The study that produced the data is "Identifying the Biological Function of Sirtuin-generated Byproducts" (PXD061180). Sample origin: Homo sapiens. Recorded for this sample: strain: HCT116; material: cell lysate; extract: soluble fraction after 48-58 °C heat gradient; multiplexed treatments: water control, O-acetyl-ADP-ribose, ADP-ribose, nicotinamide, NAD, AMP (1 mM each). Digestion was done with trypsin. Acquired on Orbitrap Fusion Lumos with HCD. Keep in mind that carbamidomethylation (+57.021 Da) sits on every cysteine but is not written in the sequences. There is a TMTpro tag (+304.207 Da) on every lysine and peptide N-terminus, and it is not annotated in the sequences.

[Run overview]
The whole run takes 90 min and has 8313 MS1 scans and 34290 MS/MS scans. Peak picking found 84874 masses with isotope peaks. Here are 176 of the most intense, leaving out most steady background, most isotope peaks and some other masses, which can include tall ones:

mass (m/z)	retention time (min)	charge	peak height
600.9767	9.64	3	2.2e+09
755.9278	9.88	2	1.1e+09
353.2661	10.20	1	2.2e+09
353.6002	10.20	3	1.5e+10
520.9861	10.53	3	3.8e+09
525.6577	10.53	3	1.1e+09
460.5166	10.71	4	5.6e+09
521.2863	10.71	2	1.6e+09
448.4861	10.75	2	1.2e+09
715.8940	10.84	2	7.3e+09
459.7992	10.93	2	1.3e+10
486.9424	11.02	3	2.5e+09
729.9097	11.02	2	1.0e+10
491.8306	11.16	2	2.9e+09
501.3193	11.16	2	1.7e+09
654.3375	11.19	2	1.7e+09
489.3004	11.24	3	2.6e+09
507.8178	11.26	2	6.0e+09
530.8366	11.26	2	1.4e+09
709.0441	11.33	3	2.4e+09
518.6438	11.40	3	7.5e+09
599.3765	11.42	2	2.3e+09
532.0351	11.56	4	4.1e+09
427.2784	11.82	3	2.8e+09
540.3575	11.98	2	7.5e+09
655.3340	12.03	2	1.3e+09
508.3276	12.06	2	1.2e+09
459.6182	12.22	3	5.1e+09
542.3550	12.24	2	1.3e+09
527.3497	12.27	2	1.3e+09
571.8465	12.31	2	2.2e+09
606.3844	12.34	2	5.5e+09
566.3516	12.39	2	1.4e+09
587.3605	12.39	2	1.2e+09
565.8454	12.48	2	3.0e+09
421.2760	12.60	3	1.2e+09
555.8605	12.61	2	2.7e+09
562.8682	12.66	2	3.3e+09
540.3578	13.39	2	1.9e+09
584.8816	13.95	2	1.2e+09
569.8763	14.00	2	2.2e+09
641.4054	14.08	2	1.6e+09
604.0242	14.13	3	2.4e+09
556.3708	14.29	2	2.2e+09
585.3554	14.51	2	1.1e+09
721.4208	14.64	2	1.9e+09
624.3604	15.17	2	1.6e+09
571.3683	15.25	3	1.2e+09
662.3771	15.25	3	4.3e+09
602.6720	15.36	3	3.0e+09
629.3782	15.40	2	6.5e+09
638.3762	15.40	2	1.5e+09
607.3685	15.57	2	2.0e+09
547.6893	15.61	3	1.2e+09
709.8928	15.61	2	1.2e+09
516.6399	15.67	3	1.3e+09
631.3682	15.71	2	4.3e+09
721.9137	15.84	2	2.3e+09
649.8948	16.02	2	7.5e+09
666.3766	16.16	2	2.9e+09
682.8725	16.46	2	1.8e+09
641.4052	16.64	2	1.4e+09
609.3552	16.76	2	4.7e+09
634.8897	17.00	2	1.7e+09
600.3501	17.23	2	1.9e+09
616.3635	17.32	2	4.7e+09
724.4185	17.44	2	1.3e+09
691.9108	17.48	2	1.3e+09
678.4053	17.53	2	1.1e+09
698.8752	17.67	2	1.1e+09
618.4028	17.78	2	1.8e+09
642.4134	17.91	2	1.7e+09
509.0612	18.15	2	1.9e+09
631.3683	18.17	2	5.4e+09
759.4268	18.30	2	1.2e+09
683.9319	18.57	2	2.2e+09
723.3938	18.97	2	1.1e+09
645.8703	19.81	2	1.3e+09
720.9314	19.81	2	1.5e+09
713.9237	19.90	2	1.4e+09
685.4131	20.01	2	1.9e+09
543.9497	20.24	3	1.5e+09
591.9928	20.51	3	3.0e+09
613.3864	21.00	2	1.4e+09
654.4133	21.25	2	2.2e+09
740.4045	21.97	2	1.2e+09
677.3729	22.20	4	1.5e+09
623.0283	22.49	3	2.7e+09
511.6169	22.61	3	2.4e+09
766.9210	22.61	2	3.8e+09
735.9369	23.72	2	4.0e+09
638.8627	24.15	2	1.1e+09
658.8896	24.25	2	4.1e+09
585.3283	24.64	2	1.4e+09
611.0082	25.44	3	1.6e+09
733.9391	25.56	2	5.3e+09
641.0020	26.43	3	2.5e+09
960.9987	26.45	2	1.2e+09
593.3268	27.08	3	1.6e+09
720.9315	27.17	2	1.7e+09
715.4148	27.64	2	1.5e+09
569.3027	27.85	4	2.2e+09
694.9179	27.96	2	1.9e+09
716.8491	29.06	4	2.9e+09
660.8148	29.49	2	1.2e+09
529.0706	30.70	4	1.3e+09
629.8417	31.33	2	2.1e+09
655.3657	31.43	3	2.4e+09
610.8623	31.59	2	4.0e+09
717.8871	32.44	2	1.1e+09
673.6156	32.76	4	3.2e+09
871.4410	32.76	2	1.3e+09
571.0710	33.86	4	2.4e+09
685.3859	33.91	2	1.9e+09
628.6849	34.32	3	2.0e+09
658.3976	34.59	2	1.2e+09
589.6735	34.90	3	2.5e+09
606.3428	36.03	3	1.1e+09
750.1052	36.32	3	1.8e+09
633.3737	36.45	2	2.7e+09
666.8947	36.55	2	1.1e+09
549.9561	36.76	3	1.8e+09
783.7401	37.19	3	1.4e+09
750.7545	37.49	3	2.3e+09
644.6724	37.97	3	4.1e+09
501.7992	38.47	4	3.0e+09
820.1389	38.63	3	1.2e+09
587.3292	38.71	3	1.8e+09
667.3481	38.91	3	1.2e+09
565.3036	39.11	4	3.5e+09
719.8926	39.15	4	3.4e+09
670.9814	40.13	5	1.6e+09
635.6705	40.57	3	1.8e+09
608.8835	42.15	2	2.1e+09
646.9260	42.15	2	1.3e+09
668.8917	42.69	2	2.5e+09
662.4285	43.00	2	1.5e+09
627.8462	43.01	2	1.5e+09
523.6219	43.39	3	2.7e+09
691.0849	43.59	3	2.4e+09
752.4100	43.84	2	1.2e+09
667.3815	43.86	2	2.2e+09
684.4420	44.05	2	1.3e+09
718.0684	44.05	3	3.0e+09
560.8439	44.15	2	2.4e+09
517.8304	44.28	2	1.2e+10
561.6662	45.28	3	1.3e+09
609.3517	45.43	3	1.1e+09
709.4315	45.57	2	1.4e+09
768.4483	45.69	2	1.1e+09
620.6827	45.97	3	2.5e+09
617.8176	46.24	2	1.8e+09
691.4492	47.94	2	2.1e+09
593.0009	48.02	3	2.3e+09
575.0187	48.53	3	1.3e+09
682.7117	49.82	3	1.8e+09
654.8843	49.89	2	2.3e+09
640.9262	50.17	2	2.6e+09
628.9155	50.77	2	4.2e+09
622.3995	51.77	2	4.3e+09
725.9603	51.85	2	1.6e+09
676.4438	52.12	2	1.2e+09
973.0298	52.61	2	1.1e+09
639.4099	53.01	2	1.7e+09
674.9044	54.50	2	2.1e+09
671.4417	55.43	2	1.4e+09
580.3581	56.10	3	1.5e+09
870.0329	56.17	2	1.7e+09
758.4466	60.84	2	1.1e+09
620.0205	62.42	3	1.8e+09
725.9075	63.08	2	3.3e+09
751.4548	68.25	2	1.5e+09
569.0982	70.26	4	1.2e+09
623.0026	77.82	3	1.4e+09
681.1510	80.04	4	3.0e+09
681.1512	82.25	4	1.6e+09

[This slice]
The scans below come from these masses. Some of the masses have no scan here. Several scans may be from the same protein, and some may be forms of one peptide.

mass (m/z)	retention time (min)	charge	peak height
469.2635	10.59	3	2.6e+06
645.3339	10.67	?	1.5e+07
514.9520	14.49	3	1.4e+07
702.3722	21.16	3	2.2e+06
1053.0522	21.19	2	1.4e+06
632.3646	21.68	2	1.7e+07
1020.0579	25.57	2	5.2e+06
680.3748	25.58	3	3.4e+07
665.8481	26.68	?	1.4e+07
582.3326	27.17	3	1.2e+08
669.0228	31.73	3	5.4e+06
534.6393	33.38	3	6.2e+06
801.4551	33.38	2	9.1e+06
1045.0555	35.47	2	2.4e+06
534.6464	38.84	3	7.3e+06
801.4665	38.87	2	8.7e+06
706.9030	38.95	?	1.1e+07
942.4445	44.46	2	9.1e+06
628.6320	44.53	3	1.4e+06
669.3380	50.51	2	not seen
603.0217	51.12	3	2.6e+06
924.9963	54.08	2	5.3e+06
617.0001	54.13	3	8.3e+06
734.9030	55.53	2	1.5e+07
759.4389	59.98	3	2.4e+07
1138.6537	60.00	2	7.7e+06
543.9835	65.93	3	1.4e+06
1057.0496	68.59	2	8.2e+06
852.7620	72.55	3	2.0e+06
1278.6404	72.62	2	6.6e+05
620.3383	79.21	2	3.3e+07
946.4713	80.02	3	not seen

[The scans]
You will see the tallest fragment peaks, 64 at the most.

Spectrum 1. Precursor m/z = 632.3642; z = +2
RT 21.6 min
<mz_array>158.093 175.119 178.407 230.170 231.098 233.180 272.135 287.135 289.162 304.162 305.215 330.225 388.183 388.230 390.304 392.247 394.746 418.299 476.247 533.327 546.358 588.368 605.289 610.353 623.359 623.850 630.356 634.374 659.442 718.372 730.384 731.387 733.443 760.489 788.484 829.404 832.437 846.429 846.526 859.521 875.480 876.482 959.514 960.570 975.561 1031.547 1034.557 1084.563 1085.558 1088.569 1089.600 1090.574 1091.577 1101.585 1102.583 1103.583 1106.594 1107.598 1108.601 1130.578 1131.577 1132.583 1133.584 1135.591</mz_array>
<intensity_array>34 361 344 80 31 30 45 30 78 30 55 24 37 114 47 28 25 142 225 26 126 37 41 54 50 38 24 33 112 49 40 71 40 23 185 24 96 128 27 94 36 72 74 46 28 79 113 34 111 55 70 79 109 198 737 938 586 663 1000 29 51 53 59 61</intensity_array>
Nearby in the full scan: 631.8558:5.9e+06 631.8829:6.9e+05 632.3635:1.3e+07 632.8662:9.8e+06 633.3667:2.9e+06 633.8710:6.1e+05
Rank 1: LQLEATER
Chance of being right: 0.99
Fragment annotation: 175.119 [y1], 304.162 [y2], 476.247 [y4], 605.289 [y5], 718.372 [y6], 846.429 [y7], 418.299 [b1], 546.358 [b2], 659.442 [b3], 788.484 [b4], 859.521 [b5], 960.570 [b6], 158.093 [y1-NH3], 287.135 [y2-NH3], 388.183 [y3-NH3], 829.404 [y7-NH3], 390.304 [a1], 760.489 [a4], 623.359 [precursor-H2O++], 623.850 [precursor-NH3++], 305.215 [intact tag]

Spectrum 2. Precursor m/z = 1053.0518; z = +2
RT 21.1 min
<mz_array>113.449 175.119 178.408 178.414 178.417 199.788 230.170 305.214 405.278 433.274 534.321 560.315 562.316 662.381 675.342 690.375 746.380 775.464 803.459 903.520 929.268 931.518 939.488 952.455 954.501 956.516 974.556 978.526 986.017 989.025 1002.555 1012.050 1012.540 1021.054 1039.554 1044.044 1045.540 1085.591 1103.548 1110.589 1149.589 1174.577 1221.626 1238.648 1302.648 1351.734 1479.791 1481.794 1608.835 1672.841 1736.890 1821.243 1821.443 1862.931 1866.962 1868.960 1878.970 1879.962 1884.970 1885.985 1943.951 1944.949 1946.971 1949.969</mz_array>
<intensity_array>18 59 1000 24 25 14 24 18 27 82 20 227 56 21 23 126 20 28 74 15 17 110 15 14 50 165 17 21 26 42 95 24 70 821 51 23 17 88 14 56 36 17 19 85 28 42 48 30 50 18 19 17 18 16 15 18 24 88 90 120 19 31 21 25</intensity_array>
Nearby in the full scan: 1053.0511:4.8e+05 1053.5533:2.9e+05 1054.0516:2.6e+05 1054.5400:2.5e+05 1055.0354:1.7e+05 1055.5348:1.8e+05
Rank 1: QEQIQAM(ox)PLADSQAVR
Chance of being right: 0.99
Fragment annotation: 175.119 [y1], 560.315 [y5], 675.342 [y6], 746.380 [y7], 956.516 [y9], 1103.548 [y10], 1302.648 [y12], 1672.841 [y15], 433.274 [b1], 562.316 [b2], 690.375 [b3], 803.459 [b4], 931.518 [b5], 1002.555 [b6], 1149.589 [b7], 939.488 [y9-NH3], 1039.554 [y10-CH4SO], 1110.589 [y11-CH4SO], 1238.648 [y12-CH4SO], 1351.734 [y13-CH4SO], 1479.791 [y14-CH4SO], 1608.835 [y15-CH4SO], 1085.591 [b7-CH4SO], 1481.794 [b11-CH4SO], 405.278 [a1], 534.321 [a2], 662.381 [a3], 775.464 [a4], 903.520 [a5], 974.556 [a6], 1021.054 [precursor-CH4SO++], 1044.044 [precursor-H2O++], 305.214 [intact tag]

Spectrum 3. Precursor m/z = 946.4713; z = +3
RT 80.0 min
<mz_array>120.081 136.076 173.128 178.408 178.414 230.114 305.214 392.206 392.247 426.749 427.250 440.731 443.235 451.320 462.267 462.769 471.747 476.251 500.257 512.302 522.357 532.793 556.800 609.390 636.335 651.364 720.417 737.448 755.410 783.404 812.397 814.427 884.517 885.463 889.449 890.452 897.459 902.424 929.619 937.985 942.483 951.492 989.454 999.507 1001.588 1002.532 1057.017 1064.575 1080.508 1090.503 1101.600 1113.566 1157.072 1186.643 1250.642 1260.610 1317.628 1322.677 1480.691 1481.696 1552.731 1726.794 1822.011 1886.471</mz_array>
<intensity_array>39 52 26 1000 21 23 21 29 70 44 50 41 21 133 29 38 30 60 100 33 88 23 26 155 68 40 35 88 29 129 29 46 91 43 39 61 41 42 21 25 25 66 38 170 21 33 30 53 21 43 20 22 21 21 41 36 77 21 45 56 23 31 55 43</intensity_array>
Rank 1: SPM(ox)FPALGEASSDDDLFQSAK
Chance of being right: 0.90
Fragment annotation: 451.320 [y1], 522.357 [y2], 609.390 [y3], 737.448 [y4], 884.517 [y5], 392.247 [b1], 636.335 [b3], 783.404 [b4], 951.492 [b6], 1064.575 [b7], 1250.642 [b9], 720.417 [y4-NH3], 1186.643 [b9-CH4SO], 755.410 [a4], 476.251 [internal-LFQS], 120.081 [imm(F)], 305.214 [intact tag]

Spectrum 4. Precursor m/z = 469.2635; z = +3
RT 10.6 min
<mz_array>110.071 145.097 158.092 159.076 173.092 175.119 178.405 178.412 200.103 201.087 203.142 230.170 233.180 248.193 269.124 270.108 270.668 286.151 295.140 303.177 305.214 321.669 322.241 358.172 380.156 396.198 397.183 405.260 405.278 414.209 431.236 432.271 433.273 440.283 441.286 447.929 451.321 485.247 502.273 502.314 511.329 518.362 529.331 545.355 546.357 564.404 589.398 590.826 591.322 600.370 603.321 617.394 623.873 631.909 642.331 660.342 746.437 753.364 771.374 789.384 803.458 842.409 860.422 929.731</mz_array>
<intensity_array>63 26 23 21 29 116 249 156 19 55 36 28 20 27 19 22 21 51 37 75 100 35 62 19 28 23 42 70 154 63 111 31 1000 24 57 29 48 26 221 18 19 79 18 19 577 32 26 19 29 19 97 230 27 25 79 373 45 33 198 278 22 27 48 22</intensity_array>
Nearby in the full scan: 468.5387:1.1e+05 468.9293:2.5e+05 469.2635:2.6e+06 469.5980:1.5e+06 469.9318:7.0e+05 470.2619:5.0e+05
Rank 1: QLAEGTAQQR
Chance of being right: 0.99
Fragment annotation: 175.119 [y1], 303.177 [y2], 431.236 [y3], 502.273 [y4], 603.321 [y5], 660.342 [y6], 789.384 [y7], 860.422 [y8], 433.273 [b1], 546.357 [b2], 617.394 [b3], 746.437 [b4], 803.458 [b5], 158.092 [y1-NH3], 286.151 [y2-NH3], 414.209 [y3-NH3], 485.247 [y4-NH3], 642.331 [y6-H2O], 321.669 [y6-H2O++], 771.374 [y7-H2O], 842.409 [y8-H2O], 529.331 [b2-NH3], 600.370 [b3-NH3], 405.278 [a1], 518.362 [a2], 589.398 [a3], 145.097 [internal-TA-CO], 159.076 [internal-GT], 173.092 [internal-TA], 200.103 [internal-AQ], 201.087 [internal-AE], 358.172 [internal-GTAQ], 305.214 [intact tag]

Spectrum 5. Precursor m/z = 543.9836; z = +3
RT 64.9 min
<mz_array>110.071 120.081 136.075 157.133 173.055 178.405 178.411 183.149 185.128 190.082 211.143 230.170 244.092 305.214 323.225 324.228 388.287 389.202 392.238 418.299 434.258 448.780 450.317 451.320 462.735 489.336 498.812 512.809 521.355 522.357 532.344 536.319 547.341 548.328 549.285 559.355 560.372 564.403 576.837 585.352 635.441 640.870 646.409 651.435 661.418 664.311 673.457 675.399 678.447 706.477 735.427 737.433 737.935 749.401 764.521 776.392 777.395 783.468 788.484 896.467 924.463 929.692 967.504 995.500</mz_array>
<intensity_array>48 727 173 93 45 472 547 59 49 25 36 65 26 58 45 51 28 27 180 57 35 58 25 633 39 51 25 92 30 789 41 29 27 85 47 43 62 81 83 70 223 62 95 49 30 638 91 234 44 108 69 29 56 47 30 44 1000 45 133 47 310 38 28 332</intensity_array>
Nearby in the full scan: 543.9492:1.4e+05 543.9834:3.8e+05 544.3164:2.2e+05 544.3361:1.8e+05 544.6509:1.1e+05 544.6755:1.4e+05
Rank 1: EDDLFAIAK
Chance of being right: 0.99
Fragment annotation: 451.320 [y1], 522.357 [y2], 635.441 [y3], 706.477 [y4], 434.258 [b1], 549.285 [b2], 664.311 [b3], 777.395 [b4], 924.463 [b5], 995.500 [b6], 749.401 [a4], 896.467 [a5], 967.504 [a6], 157.133 [internal-AI-CO], 185.128 [internal-AI], 120.081 [imm(F)], 305.214 [intact tag]
Probably mixed in: LAADLYNIK, charge 3, m/z 543.67; its peaks: 489.336 [b2], 560.372 [b3], 564.403 [y2], 675.399 [b4], 678.447 [y3], 788.484 [b5]

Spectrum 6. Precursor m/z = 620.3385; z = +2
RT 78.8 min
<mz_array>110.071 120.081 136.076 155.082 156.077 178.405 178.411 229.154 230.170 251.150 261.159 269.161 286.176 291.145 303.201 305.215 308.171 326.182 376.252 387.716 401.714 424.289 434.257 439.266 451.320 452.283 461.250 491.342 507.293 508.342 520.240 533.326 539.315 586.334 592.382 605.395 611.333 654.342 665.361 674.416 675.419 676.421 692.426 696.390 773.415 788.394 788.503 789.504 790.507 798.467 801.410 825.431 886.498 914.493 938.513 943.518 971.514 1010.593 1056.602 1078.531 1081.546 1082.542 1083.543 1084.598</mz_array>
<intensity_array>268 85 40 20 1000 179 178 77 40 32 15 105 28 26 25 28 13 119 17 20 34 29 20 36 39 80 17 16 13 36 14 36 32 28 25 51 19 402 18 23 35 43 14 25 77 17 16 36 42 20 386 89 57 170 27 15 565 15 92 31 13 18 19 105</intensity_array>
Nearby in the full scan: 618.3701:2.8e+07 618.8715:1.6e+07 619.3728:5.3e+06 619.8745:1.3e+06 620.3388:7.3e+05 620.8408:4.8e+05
Rank 1: FSDFLGLH
Chance of being right: 0.99
Fragment annotation: 156.077 [y1], 269.161 [y2], 326.182 [y3], 439.266 [y4], 586.334 [y5], 788.394 [y7], 452.283 [b1], 539.315 [b2], 654.342 [b3], 801.410 [b4], 914.493 [b5], 971.514 [b6], 1084.598 [b7], 251.150 [y2-H2O], 308.171 [y3-H2O], 424.289 [a1], 773.415 [a4], 886.498 [a5], 943.518 [a6], 1056.602 [a7], 611.333 [precursor-H2O++], 261.159 [internal-FL], 110.071 [imm(H)], 120.081 [imm(F)], 305.215 [intact tag]

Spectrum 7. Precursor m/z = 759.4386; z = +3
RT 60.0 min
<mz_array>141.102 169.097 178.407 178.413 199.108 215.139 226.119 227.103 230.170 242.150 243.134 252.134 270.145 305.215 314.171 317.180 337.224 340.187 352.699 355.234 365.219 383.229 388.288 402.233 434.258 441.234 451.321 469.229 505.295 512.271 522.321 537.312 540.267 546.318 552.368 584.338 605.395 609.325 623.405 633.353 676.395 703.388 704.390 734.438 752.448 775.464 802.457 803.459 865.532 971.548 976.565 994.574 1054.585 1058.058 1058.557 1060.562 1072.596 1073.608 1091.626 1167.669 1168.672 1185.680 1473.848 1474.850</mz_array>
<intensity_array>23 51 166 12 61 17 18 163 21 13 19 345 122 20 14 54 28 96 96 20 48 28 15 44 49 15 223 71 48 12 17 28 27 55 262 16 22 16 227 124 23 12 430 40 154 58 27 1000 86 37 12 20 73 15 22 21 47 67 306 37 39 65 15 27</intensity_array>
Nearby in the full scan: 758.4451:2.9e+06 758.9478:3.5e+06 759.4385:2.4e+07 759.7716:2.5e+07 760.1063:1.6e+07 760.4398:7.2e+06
Rank 1: EAQAVPATLPELEATK
Chance of being right: 0.99
Fragment annotation: 451.321 [y1], 552.368 [y2], 623.405 [y3], 752.448 [y4], 865.532 [y5], 994.574 [y6], 1091.626 [y7], 546.318 [y7++], 1473.848 [y11], 434.258 [b1], 505.295 [b2], 633.353 [b3], 704.390 [b4], 803.459 [b5], 971.548 [b7], 1072.596 [b8], 1185.680 [b9], 605.395 [y3-H2O], 734.438 [y4-H2O], 976.565 [y6-H2O], 1073.608 [y7-H2O], 537.312 [y7-H2O++], 1054.585 [b8-H2O], 1167.669 [b9-H2O], 676.395 [a4], 775.464 [a5], 141.102 [internal-PA-CO], 169.097 [internal-PA], 199.108 [internal-PE-CO], 215.139 [internal-TL], 227.103 [internal-PE], 243.134 [internal-EL], 252.134 [internal-PAT-H2O], 270.145 [internal-PAT], 314.171 [internal-LEA], 340.187 [internal-LPE], 383.229 [internal-PATL], 441.234 [internal-TLPE], 469.229 [internal-PELE], 540.267 [internal-PELEA], 609.325 [internal-PATLPE], 305.215 [intact tag], 1168.672 [b9-H2O isotope]

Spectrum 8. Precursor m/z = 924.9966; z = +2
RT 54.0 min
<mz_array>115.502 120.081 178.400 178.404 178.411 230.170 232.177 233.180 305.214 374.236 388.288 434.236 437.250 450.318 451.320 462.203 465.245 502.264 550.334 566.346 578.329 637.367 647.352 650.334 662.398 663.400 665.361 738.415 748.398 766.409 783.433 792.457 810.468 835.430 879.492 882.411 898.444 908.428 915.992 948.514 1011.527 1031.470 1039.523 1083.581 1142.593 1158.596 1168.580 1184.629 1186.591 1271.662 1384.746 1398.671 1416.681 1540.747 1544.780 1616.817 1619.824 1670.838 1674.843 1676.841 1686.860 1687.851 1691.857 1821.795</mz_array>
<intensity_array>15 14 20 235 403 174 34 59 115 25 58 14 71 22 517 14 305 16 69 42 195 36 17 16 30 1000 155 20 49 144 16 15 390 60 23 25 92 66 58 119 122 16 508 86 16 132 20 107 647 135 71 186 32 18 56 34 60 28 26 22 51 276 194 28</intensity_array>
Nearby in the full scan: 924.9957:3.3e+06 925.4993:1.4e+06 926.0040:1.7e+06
Rank 1: CLSTCIFPDK
Chance of being right: 0.99
Fragment annotation: 451.320 [y1], 566.346 [y2], 663.400 [y3], 810.468 [y4], 1083.581 [y6], 1184.629 [y7], 1271.662 [y8], 1384.746 [y9], 465.245 [b1], 578.329 [b2], 665.361 [b3], 766.409 [b4], 1039.523 [b6], 1186.591 [b7], 1398.671 [b9], 792.457 [y4-H2O], 647.352 [b3-H2O], 748.398 [b4-H2O], 908.428 [b5-H2O], 1168.580 [b7-H2O], 437.250 [a1], 550.334 [a2], 637.367 [a3], 738.415 [a4], 1011.527 [a6], 1158.596 [a7], 915.992 [precursor-H2O++], 462.203 [internal-LSTC], 120.081 [imm(F)], 305.214 [intact tag]

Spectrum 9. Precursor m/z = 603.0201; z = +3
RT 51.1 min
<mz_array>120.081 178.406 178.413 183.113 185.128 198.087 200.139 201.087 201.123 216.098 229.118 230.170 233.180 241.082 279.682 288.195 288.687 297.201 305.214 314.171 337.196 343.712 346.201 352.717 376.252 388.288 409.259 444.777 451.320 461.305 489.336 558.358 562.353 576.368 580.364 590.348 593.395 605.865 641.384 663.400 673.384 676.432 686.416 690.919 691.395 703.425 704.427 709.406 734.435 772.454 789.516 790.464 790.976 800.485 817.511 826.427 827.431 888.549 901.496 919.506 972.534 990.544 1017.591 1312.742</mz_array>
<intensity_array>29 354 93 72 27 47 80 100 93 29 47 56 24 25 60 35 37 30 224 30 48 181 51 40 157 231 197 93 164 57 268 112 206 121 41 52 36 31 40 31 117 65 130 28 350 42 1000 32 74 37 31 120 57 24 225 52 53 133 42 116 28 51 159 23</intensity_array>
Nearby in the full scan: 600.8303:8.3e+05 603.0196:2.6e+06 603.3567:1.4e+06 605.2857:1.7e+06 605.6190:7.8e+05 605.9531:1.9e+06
Rank 1: no peptide assigned

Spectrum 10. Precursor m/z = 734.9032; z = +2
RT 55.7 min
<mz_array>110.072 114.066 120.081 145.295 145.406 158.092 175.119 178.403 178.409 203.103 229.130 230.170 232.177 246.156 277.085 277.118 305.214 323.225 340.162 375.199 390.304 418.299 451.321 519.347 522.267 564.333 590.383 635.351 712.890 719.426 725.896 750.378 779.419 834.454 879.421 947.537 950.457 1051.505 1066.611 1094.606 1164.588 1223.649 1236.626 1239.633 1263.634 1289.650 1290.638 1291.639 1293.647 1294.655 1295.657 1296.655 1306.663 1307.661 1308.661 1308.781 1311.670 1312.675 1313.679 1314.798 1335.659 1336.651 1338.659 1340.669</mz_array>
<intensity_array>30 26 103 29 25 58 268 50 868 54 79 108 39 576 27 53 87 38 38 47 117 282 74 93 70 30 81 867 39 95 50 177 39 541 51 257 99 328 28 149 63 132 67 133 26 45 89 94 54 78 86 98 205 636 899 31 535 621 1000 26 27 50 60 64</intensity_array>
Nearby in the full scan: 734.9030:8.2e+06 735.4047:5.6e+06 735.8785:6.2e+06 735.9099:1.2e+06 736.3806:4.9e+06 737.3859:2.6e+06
Rank 1: LTAEDLFEAR
Chance of being right: 0.99
Fragment annotation: 175.119 [y1], 246.156 [y2], 375.199 [y3], 522.267 [y4], 635.351 [y5], 750.378 [y6], 879.421 [y7], 950.457 [y8], 1051.505 [y9], 418.299 [b1], 519.347 [b2], 590.383 [b3], 719.426 [b4], 834.454 [b5], 947.537 [b6], 1094.606 [b7], 1223.649 [b8], 158.092 [y1-NH3], 229.130 [y2-NH3], 390.304 [a1], 1066.611 [a7], 725.896 [precursor-H2O++], 277.118 [internal-FE], 120.081 [imm(F)], 305.214 [intact tag]

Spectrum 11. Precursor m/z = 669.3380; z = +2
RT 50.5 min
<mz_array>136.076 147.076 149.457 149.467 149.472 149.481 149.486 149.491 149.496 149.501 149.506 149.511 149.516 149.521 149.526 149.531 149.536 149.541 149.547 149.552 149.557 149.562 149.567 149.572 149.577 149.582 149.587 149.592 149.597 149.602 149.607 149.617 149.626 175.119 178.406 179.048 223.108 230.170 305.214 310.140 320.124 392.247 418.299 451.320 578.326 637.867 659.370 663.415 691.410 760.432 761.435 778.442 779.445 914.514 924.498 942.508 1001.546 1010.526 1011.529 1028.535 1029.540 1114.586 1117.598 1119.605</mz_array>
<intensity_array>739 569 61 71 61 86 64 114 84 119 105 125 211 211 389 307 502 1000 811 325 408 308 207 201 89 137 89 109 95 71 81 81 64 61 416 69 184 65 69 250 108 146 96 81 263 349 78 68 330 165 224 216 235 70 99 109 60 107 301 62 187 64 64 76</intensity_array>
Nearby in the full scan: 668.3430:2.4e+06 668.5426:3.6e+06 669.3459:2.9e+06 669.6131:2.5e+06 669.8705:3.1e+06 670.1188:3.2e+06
Rank 1: SWLSYSYQ
Chance of being right: 0.99
Fragment annotation: 147.076 [y1], 310.140 [y2], 392.247 [b1], 578.326 [b2], 691.410 [b3], 778.442 [b4], 1028.535 [b6], 760.432 [b4-H2O], 1010.526 [b6-H2O], 663.415 [a3], 136.076 [imm(Y)], 305.214 [intact tag]

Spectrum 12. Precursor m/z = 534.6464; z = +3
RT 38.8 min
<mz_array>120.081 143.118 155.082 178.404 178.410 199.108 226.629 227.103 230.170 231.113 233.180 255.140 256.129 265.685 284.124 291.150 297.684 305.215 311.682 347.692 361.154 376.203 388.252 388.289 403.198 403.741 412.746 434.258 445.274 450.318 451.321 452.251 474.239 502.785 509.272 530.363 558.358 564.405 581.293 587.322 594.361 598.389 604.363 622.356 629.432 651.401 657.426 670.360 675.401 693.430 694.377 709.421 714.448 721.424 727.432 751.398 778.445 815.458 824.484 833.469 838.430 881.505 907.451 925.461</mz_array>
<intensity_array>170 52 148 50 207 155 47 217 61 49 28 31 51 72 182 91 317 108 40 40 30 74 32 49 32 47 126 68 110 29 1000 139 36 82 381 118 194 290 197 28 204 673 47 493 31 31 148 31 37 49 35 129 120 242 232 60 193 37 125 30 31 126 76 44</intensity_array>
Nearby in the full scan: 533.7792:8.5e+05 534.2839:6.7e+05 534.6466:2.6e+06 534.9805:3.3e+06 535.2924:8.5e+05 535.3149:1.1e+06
Rank 1: M(ox)GIVGPEFK
Chance of being right: 0.99
Fragment annotation: 451.321 [y1], 598.389 [y2], 727.432 [y3], 824.484 [y4], 412.746 [y4++], 881.505 [y5], 452.251 [b1], 509.272 [b2], 622.356 [b3], 721.424 [b4], 778.445 [b5], 709.421 [y3-H2O], 403.741 [y4-H2O++], 445.274 [b2-CH4SO], 558.358 [b3-CH4SO], 657.426 [b4-CH4SO], 714.448 [b5-CH4SO], 594.361 [a3], 693.430 [a4], 155.082 [internal-GP], 199.108 [internal-PE-CO], 227.103 [internal-PE], 284.124 [internal-GPE], 120.081 [imm(F)], 305.215 [intact tag]

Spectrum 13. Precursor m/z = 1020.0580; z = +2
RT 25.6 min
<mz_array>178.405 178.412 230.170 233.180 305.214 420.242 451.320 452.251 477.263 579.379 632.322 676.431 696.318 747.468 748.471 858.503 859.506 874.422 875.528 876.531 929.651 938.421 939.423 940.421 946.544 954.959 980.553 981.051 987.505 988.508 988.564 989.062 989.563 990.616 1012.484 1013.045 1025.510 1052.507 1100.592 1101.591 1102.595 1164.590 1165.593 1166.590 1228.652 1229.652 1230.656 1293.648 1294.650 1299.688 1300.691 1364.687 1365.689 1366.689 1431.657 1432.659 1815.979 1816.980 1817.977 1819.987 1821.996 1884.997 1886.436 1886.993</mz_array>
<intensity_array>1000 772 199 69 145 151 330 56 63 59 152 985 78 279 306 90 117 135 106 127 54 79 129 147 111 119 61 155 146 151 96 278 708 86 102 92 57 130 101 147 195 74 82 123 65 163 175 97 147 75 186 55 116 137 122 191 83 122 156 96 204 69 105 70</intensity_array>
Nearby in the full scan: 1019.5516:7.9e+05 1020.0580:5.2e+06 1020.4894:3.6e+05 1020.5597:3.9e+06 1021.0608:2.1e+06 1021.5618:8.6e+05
Rank 1: M(ox)EDQNIIQAPQK
Chance of being right: 0.99
Fragment annotation: 451.320 [y1], 579.379 [y2], 676.431 [y3], 747.468 [y4], 875.528 [y5], 452.251 [b1], 696.318 [b3], 938.421 [b5], 1164.590 [b7], 858.503 [y5-NH3], 632.322 [b3-CH4SO], 874.422 [b5-CH4SO], 987.505 [b6-CH4SO], 1100.592 [b7-CH4SO], 1228.652 [b8-CH4SO], 1299.688 [b9-CH4SO], 305.214 [intact tag], 988.508 [b6-CH4SO isotope], 1165.593 [b7 isotope]

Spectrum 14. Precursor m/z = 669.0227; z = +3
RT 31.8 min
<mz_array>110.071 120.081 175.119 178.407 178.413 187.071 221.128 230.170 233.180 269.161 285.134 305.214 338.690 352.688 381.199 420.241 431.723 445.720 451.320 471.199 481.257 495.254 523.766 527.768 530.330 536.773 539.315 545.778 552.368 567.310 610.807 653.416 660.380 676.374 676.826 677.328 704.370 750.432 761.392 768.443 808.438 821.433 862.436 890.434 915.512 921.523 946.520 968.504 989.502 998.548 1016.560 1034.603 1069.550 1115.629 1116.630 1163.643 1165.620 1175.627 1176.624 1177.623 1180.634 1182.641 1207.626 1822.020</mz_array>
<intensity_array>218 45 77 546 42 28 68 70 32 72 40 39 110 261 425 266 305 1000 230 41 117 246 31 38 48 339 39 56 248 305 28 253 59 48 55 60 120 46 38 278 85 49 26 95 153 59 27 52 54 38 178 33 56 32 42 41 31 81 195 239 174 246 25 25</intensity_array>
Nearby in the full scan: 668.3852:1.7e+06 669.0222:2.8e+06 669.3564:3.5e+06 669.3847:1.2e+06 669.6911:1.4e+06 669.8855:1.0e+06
Rank 1: DFHGEVTFDTTK
Chance of being right: 0.99
Fragment annotation: 451.320 [y1], 552.368 [y2], 653.416 [y3], 768.443 [y4], 915.512 [y5], 1016.560 [y6], 1115.629 [y7], 420.241 [b1], 567.310 [b2], 704.370 [b3], 352.688 [b3++], 761.392 [b4], 381.199 [b4++], 890.434 [b5], 445.720 [b5++], 989.502 [b6], 495.254 [b6++], 545.778 [b7++], 676.826 [b9++], 750.432 [y4-H2O], 998.548 [y6-H2O], 536.773 [b7-H2O++], 539.315 [a2], 676.374 [a3], 862.436 [a5], 187.071 [internal-GE], 285.134 [internal-FH], 471.199 [internal-FHGE], 110.071 [imm(H)], 120.081 [imm(F)], 305.214 [intact tag], 677.328 [b9++ isotope], 1116.630 [y7 isotope]

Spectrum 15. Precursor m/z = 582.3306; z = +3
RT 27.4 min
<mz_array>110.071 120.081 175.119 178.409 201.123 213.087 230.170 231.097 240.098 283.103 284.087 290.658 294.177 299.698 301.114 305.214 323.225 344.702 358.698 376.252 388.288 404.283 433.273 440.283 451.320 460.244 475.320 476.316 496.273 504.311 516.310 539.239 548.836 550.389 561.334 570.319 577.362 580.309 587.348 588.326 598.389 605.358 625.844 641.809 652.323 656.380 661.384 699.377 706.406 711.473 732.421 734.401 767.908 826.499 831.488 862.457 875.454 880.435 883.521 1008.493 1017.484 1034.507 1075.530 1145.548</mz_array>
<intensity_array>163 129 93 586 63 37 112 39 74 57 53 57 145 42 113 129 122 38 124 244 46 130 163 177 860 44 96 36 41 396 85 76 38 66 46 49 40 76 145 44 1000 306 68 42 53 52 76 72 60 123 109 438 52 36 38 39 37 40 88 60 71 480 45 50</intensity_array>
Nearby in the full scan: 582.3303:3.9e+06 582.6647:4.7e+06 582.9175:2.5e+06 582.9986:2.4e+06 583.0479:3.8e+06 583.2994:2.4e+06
Rank 1: AQTEQGDIFK
Chance of being right: 0.99
Fragment annotation: 451.320 [y1], 598.389 [y2], 299.698 [y2++], 711.473 [y3], 826.499 [y4], 883.521 [y5], 376.252 [b1], 504.311 [b2], 605.358 [b3], 734.401 [b4], 862.457 [b5], 1034.507 [b7], 587.348 [b3-H2O], 588.326 [b3-NH3], 1017.484 [b7-NH3], 476.316 [a2], 577.362 [a3], 706.406 [a4], 213.087 [internal-TE-H2O], 231.097 [internal-TE], 301.114 [internal-QGD], 120.081 [imm(F)], 305.214 [intact tag]

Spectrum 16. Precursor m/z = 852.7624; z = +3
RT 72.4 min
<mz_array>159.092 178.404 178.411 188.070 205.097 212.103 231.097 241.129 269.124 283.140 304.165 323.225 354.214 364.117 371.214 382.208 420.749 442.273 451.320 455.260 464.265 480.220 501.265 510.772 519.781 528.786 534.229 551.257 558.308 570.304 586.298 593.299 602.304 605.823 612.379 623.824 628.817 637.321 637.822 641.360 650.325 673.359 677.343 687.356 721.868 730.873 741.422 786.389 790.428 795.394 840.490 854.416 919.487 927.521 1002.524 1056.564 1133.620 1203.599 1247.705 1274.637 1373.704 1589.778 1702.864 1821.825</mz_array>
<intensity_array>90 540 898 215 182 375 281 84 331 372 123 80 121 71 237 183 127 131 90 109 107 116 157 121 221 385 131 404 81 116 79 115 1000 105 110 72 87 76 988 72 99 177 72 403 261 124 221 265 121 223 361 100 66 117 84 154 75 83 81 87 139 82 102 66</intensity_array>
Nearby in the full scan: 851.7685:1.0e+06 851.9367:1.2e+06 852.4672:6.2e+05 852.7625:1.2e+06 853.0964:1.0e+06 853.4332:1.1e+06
Rank 1: HGLEVSEM(ox)AVSELPGNPNAVW
Chance of being right: 0.99
Fragment annotation: 205.097 [y1], 304.165 [y2], 586.298 [y5], 854.416 [y8], 442.273 [b1], 612.379 [b3], 741.422 [b4], 371.214 [b4++], 840.490 [b5], 420.749 [b5++], 927.521 [b6], 464.265 [b6++], 1056.564 [b7], 528.786 [b7++], 1203.599 [b8], 602.304 [b8++], 1274.637 [b9], 637.822 [b9++], 1373.704 [b10], 687.356 [b10++], 730.873 [b11++], 1589.778 [b12], 795.394 [b12++], 1702.864 [b13], 455.260 [b6-H2O++], 519.781 [b7-H2O++], 593.299 [b8-H2O++], 628.817 [b9-H2O++], 721.868 [b11-H2O++], 786.389 [b12-H2O++], 212.103 [internal-NP], 269.124 [internal-PGN], 283.140 [internal-PNA], 364.117 [internal-SEM(ox)], 382.208 [internal-LPGN], 480.220 [internal-PGNPN], 551.257 [internal-PGNPNA], 159.092 [imm(W)]

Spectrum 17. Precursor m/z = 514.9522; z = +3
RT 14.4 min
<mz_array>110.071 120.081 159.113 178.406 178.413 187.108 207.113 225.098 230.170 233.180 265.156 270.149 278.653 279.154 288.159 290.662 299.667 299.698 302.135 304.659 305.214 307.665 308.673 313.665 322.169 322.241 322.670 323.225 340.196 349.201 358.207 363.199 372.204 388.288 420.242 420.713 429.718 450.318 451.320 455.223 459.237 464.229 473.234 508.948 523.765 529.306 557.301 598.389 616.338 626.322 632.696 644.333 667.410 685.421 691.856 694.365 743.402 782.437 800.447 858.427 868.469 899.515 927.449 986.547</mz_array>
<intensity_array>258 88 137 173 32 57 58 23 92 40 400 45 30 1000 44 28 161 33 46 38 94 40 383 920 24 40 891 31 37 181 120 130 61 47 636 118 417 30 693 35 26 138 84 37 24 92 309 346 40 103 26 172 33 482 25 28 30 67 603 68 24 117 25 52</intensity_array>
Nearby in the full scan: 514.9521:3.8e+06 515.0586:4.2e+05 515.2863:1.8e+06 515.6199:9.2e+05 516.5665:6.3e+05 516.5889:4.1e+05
Rank 1: DHSVDSFK
Chance of being right: 0.99
Fragment annotation: 451.320 [y1], 598.389 [y2], 299.698 [y2++], 685.421 [y3], 800.447 [y4], 899.515 [y5], 986.547 [y6], 420.242 [b1], 557.301 [b2], 279.154 [b2++], 644.333 [b3], 322.670 [b3++], 743.402 [b4], 372.204 [b4++], 858.427 [b5], 429.718 [b5++], 473.234 [b6++], 667.410 [y3-H2O], 782.437 [y4-H2O], 270.149 [b2-H2O++], 626.322 [b3-H2O], 313.665 [b3-H2O++], 363.199 [b4-H2O++], 420.713 [b5-H2O++], 927.449 [b6-H2O], 464.229 [b6-H2O++], 529.306 [a2], 616.338 [a3], 508.948 [precursor-H2O+++], 159.113 [internal-SV-CO], 187.108 [internal-SV], 225.098 [internal-HS], 302.135 [internal-SVD], 110.071 [imm(H)], 120.081 [imm(F)], 305.214 [intact tag]

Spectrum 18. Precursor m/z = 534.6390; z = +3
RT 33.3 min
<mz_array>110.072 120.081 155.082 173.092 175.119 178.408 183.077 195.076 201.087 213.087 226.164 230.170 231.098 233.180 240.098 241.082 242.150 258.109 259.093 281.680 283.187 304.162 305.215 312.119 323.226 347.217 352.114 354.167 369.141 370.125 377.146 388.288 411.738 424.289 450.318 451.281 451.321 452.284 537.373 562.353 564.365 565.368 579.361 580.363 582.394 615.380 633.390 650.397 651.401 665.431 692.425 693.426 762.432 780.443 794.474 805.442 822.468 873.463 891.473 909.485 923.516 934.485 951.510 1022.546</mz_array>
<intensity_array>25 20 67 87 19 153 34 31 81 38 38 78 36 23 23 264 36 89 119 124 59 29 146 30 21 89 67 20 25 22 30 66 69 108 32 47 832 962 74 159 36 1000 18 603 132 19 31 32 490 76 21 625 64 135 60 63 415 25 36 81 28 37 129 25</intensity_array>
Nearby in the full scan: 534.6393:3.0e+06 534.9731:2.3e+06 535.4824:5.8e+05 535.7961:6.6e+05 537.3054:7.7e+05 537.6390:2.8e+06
Rank 1: FLQEEAEK
Chance of being right: 0.99
Fragment annotation: 451.321 [y1], 226.164 [y1++], 580.363 [y2], 651.401 [y3], 780.443 [y4], 909.485 [y5], 452.284 [b1], 565.368 [b2], 693.426 [b3], 822.468 [b4], 951.510 [b5], 1022.546 [b6], 562.353 [y2-H2O], 281.680 [y2-H2O++], 633.390 [y3-H2O], 762.432 [y4-H2O], 891.473 [y5-H2O], 805.442 [b4-NH3], 934.485 [b5-NH3], 424.289 [a1], 537.373 [a2], 665.431 [a3], 794.474 [a4], 923.516 [a5], 173.092 [internal-EA-CO], 183.077 [internal-EA-H2O], 201.087 [internal-EA], 231.098 [internal-EE-CO], 240.098 [internal-QE-H2O], 241.082 [internal-EE-H2O], 242.150 [internal-LQ], 258.109 [internal-QE], 259.093 [internal-EE], 120.081 [imm(F)], 305.215 [intact tag]

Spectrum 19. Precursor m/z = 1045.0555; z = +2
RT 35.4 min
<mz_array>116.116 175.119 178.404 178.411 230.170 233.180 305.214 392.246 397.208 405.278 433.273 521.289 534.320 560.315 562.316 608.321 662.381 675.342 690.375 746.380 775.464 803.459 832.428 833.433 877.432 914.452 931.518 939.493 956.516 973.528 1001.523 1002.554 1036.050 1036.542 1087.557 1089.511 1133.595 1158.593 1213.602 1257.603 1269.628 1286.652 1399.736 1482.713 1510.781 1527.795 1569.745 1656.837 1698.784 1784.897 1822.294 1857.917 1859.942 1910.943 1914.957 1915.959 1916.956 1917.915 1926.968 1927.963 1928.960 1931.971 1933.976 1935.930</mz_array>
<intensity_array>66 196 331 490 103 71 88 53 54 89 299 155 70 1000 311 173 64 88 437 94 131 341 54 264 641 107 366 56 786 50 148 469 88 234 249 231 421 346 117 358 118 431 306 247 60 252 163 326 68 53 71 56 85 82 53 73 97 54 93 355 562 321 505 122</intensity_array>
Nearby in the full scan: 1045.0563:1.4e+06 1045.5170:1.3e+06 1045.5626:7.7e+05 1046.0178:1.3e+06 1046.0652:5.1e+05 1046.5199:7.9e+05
Compared with scan 2, this peptide measures about 15.99 Da lighter. Recurring here: scan 2's b4, b5, b6, y1, y5, y6, y7 and y9. Moved by the same mass: that scan's b7 to 1133.595, y10 to 1087.557, y12 to 1286.652, y15 to 1656.837.
Rank 1: QEQIQAMPLADSQAVR
Chance of being right: 0.99
Fragment annotation: 175.119 [y1], 560.315 [y5], 675.342 [y6], 746.380 [y7], 956.516 [y9], 1087.557 [y10], 1158.593 [y11], 1286.652 [y12], 1399.736 [y13], 1527.795 [y14], 1656.837 [y15], 433.273 [b1], 562.316 [b2], 690.375 [b3], 803.459 [b4], 931.518 [b5], 1002.554 [b6], 1133.595 [b7], 939.493 [y9-NH3], 1269.628 [y12-NH3], 1510.781 [y14-NH3], 405.278 [a1], 534.320 [a2], 662.381 [a3], 775.464 [a4], 1036.050 [precursor-H2O++], 1036.542 [precursor-NH3++], 397.208 [internal-PLAD], 305.214 [intact tag]

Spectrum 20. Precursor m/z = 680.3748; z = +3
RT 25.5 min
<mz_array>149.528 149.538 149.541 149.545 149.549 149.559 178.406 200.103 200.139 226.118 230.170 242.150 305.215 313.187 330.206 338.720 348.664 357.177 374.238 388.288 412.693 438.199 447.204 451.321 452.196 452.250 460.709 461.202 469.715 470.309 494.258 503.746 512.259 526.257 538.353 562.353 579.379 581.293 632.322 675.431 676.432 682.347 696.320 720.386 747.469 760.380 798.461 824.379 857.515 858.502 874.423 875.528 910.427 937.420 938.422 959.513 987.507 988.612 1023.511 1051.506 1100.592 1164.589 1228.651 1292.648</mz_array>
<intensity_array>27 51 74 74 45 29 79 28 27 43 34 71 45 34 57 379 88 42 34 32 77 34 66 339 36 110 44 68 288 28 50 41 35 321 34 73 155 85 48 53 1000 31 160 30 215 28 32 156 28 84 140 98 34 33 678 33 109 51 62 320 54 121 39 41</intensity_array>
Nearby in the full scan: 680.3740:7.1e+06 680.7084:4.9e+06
Same neutral mass as scan 13, at another charge and at about the same time. Shared peaks include that scan's b3, b5, b7, y1, y2, y3, y4 and y5.
Rank 1: M(ox)EDQNIIQAPQK
Chance of being right: 0.99
Fragment annotation: 451.321 [y1], 579.379 [y2], 676.432 [y3], 338.720 [y3++], 747.469 [y4], 374.238 [y4++], 875.528 [y5], 988.612 [y6], 452.250 [b1], 581.293 [b2], 696.320 [b3], 824.379 [b4], 938.422 [b5], 1051.506 [b6], 1164.589 [b7], 1292.648 [b8], 562.353 [y2-NH3], 330.206 [y3-NH3++], 858.502 [y5-NH3], 632.322 [b3-CH4SO], 760.380 [b4-CH4SO], 874.423 [b5-CH4SO], 987.507 [b6-CH4SO], 1100.592 [b7-CH4SO], 1228.651 [b8-CH4SO], 910.427 [a5], 1023.511 [a6], 200.103 [internal-QA], 226.118 [internal-PQ], 242.150 [internal-IQ], 313.187 [internal-IQA], 305.215 [intact tag]

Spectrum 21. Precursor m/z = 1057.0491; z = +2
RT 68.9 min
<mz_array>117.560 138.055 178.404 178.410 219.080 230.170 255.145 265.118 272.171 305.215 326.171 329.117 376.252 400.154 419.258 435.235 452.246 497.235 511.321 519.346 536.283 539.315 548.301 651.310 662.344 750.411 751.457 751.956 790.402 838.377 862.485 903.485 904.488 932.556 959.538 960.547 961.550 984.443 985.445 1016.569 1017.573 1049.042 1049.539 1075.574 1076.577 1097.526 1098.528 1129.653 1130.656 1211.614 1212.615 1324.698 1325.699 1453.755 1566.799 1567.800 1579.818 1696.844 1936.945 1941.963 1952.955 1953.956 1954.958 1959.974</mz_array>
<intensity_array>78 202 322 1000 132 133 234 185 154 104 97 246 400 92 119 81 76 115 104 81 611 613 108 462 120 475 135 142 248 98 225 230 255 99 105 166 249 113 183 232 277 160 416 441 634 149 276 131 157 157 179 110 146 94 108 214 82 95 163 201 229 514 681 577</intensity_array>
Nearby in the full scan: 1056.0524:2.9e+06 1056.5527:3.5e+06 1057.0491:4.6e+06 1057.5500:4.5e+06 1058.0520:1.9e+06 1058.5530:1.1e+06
Rank 1: NENQLIIFADDTYPR
Chance of being right: 0.99
Fragment annotation: 272.171 [y2], 435.235 [y3], 536.283 [y4], 651.310 [y5], 984.443 [y8], 1097.526 [y9], 419.258 [b1], 548.301 [b2], 662.344 [b3], 790.402 [b4], 903.485 [b5], 1016.569 [b6], 1129.653 [b7], 255.145 [y2-NH3], 305.215 [intact tag], 904.488 [b5 isotope], 1017.573 [b6 isotope], 1130.656 [b7 isotope]

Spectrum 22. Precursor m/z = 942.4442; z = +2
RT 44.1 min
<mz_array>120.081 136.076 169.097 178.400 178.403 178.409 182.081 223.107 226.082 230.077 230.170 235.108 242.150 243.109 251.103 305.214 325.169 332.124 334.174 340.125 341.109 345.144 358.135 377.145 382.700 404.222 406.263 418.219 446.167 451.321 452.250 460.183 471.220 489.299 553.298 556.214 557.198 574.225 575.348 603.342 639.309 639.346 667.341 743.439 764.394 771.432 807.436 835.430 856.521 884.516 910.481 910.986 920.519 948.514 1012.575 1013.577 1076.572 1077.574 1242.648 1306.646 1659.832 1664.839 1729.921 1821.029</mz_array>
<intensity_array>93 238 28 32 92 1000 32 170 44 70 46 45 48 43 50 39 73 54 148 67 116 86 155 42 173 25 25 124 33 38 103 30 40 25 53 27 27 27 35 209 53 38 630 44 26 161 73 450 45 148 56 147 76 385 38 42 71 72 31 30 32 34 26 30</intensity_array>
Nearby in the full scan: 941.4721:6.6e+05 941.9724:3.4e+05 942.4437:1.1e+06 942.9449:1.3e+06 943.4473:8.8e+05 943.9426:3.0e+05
Rank 1: M(ox)TNPAIQNDFSYY
Chance of being right: 0.99
Fragment annotation: 182.081 [y1], 345.144 [y2], 452.250 [b1], 553.298 [b2], 667.341 [b3], 764.394 [b4], 835.430 [b5], 948.514 [b6], 1076.572 [b7], 489.299 [b2-CH4SO], 603.342 [b3-CH4SO], 771.432 [b5-CH4SO], 884.516 [b6-CH4SO], 1012.575 [b7-CH4SO], 639.346 [a3], 807.436 [a5], 920.519 [a6], 358.135 [internal-QND], 377.145 [internal-NDF], 471.220 [internal-IQND], 639.309 [internal-PAIQND], 120.081 [imm(F)], 136.076 [imm(Y)], 305.214 [intact tag], 1013.577 [b7-CH4SO isotope], 1077.574 [b7 isotope]

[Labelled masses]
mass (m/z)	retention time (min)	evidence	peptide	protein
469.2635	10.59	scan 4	QLAEGTAQQR	PLEC
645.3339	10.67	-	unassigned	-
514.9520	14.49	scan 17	DHSVDSFK	WASHC2A
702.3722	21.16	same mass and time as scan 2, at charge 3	QEQIQAM(ox)PLADSQAVR	PLEC
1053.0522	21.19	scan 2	QEQIQAM(ox)PLADSQAVR	PLEC
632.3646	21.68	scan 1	LQLEATER	PLEC
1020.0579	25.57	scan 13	M(ox)EDQNIIQAPQK	WASHC2A (or a close relative)
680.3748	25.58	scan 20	M(ox)EDQNIIQAPQK	WASHC2A (or a close relative)
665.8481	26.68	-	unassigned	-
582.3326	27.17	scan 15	AQTEQGDIFK	SF3B3
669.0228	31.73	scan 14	DFHGEVTFDTTK	GFUS
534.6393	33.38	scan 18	FLQEEAEK	PLEC
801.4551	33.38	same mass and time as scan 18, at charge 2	FLQEEAEK	PLEC
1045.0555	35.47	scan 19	QEQIQAMPLADSQAVR	PLEC
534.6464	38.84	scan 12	M(ox)GIVGPEFK	PLEC
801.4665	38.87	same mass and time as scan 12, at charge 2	M(ox)GIVGPEFK	PLEC
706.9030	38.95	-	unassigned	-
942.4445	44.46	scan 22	M(ox)TNPAIQNDFSYY	CYRIB
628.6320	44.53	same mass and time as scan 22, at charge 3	M(ox)TNPAIQNDFSYY	CYRIB
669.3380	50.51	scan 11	SWLSYSYQ	SF3B3
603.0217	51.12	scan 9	unassigned	-
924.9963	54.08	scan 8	CLSTCIFPDK	GFUS
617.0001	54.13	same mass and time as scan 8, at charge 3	CLSTCIFPDK	GFUS
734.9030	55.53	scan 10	LTAEDLFEAR	PLEC
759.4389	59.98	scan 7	EAQAVPATLPELEATK	PLEC
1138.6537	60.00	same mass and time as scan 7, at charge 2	EAQAVPATLPELEATK	PLEC
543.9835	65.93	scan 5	EDDLFAIAK	WASHC2A (or a close relative)
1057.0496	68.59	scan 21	NENQLIIFADDTYPR	SF3B3
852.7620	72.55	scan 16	HGLEVSEM(ox)AVSELPGNPNAVW	SF3B3
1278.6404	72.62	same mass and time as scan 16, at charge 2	HGLEVSEM(ox)AVSELPGNPNAVW	SF3B3
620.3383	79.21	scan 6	FSDFLGLH	SNX2
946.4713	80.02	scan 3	SPM(ox)FPALGEASSDDDLFQSAK	WASHC2A (or a close relative)

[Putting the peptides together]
- Scans 1, 2, 4, 7, 10, 12, 18 and 19: 7 peptides of Plectin (PLEC, Q15149). These scans cover residues 1251-1266, 1367-1382, 1596-1603, 1836-1845, 2402-2409, 3784-3793 and 4130-4138 of its 4684 residues.
- Scans 3, 5, 13, 17 and 20: 4 peptides of WASH complex subunit 2A (WASHC2A, Q641Q2). These scans cover residues 670-678, 811-822, 907-914 and 1169-1189 of its 1341 residues. 3 of the peptides could also come from a close relative.
- Scans 8 and 14: 2 peptides of GDP-L-fucose synthase (GFUS, Q13630). These scans cover residues 112-121 and 264-275 of its 321 residues.
- Scans 11, 15, 16 and 21: 4 peptides of Splicing factor 3B subunit 3 (SF3B3, Q15393). These scans cover residues 303-312, 440-460, 719-726 and 1017-1031 of its 1217 residues.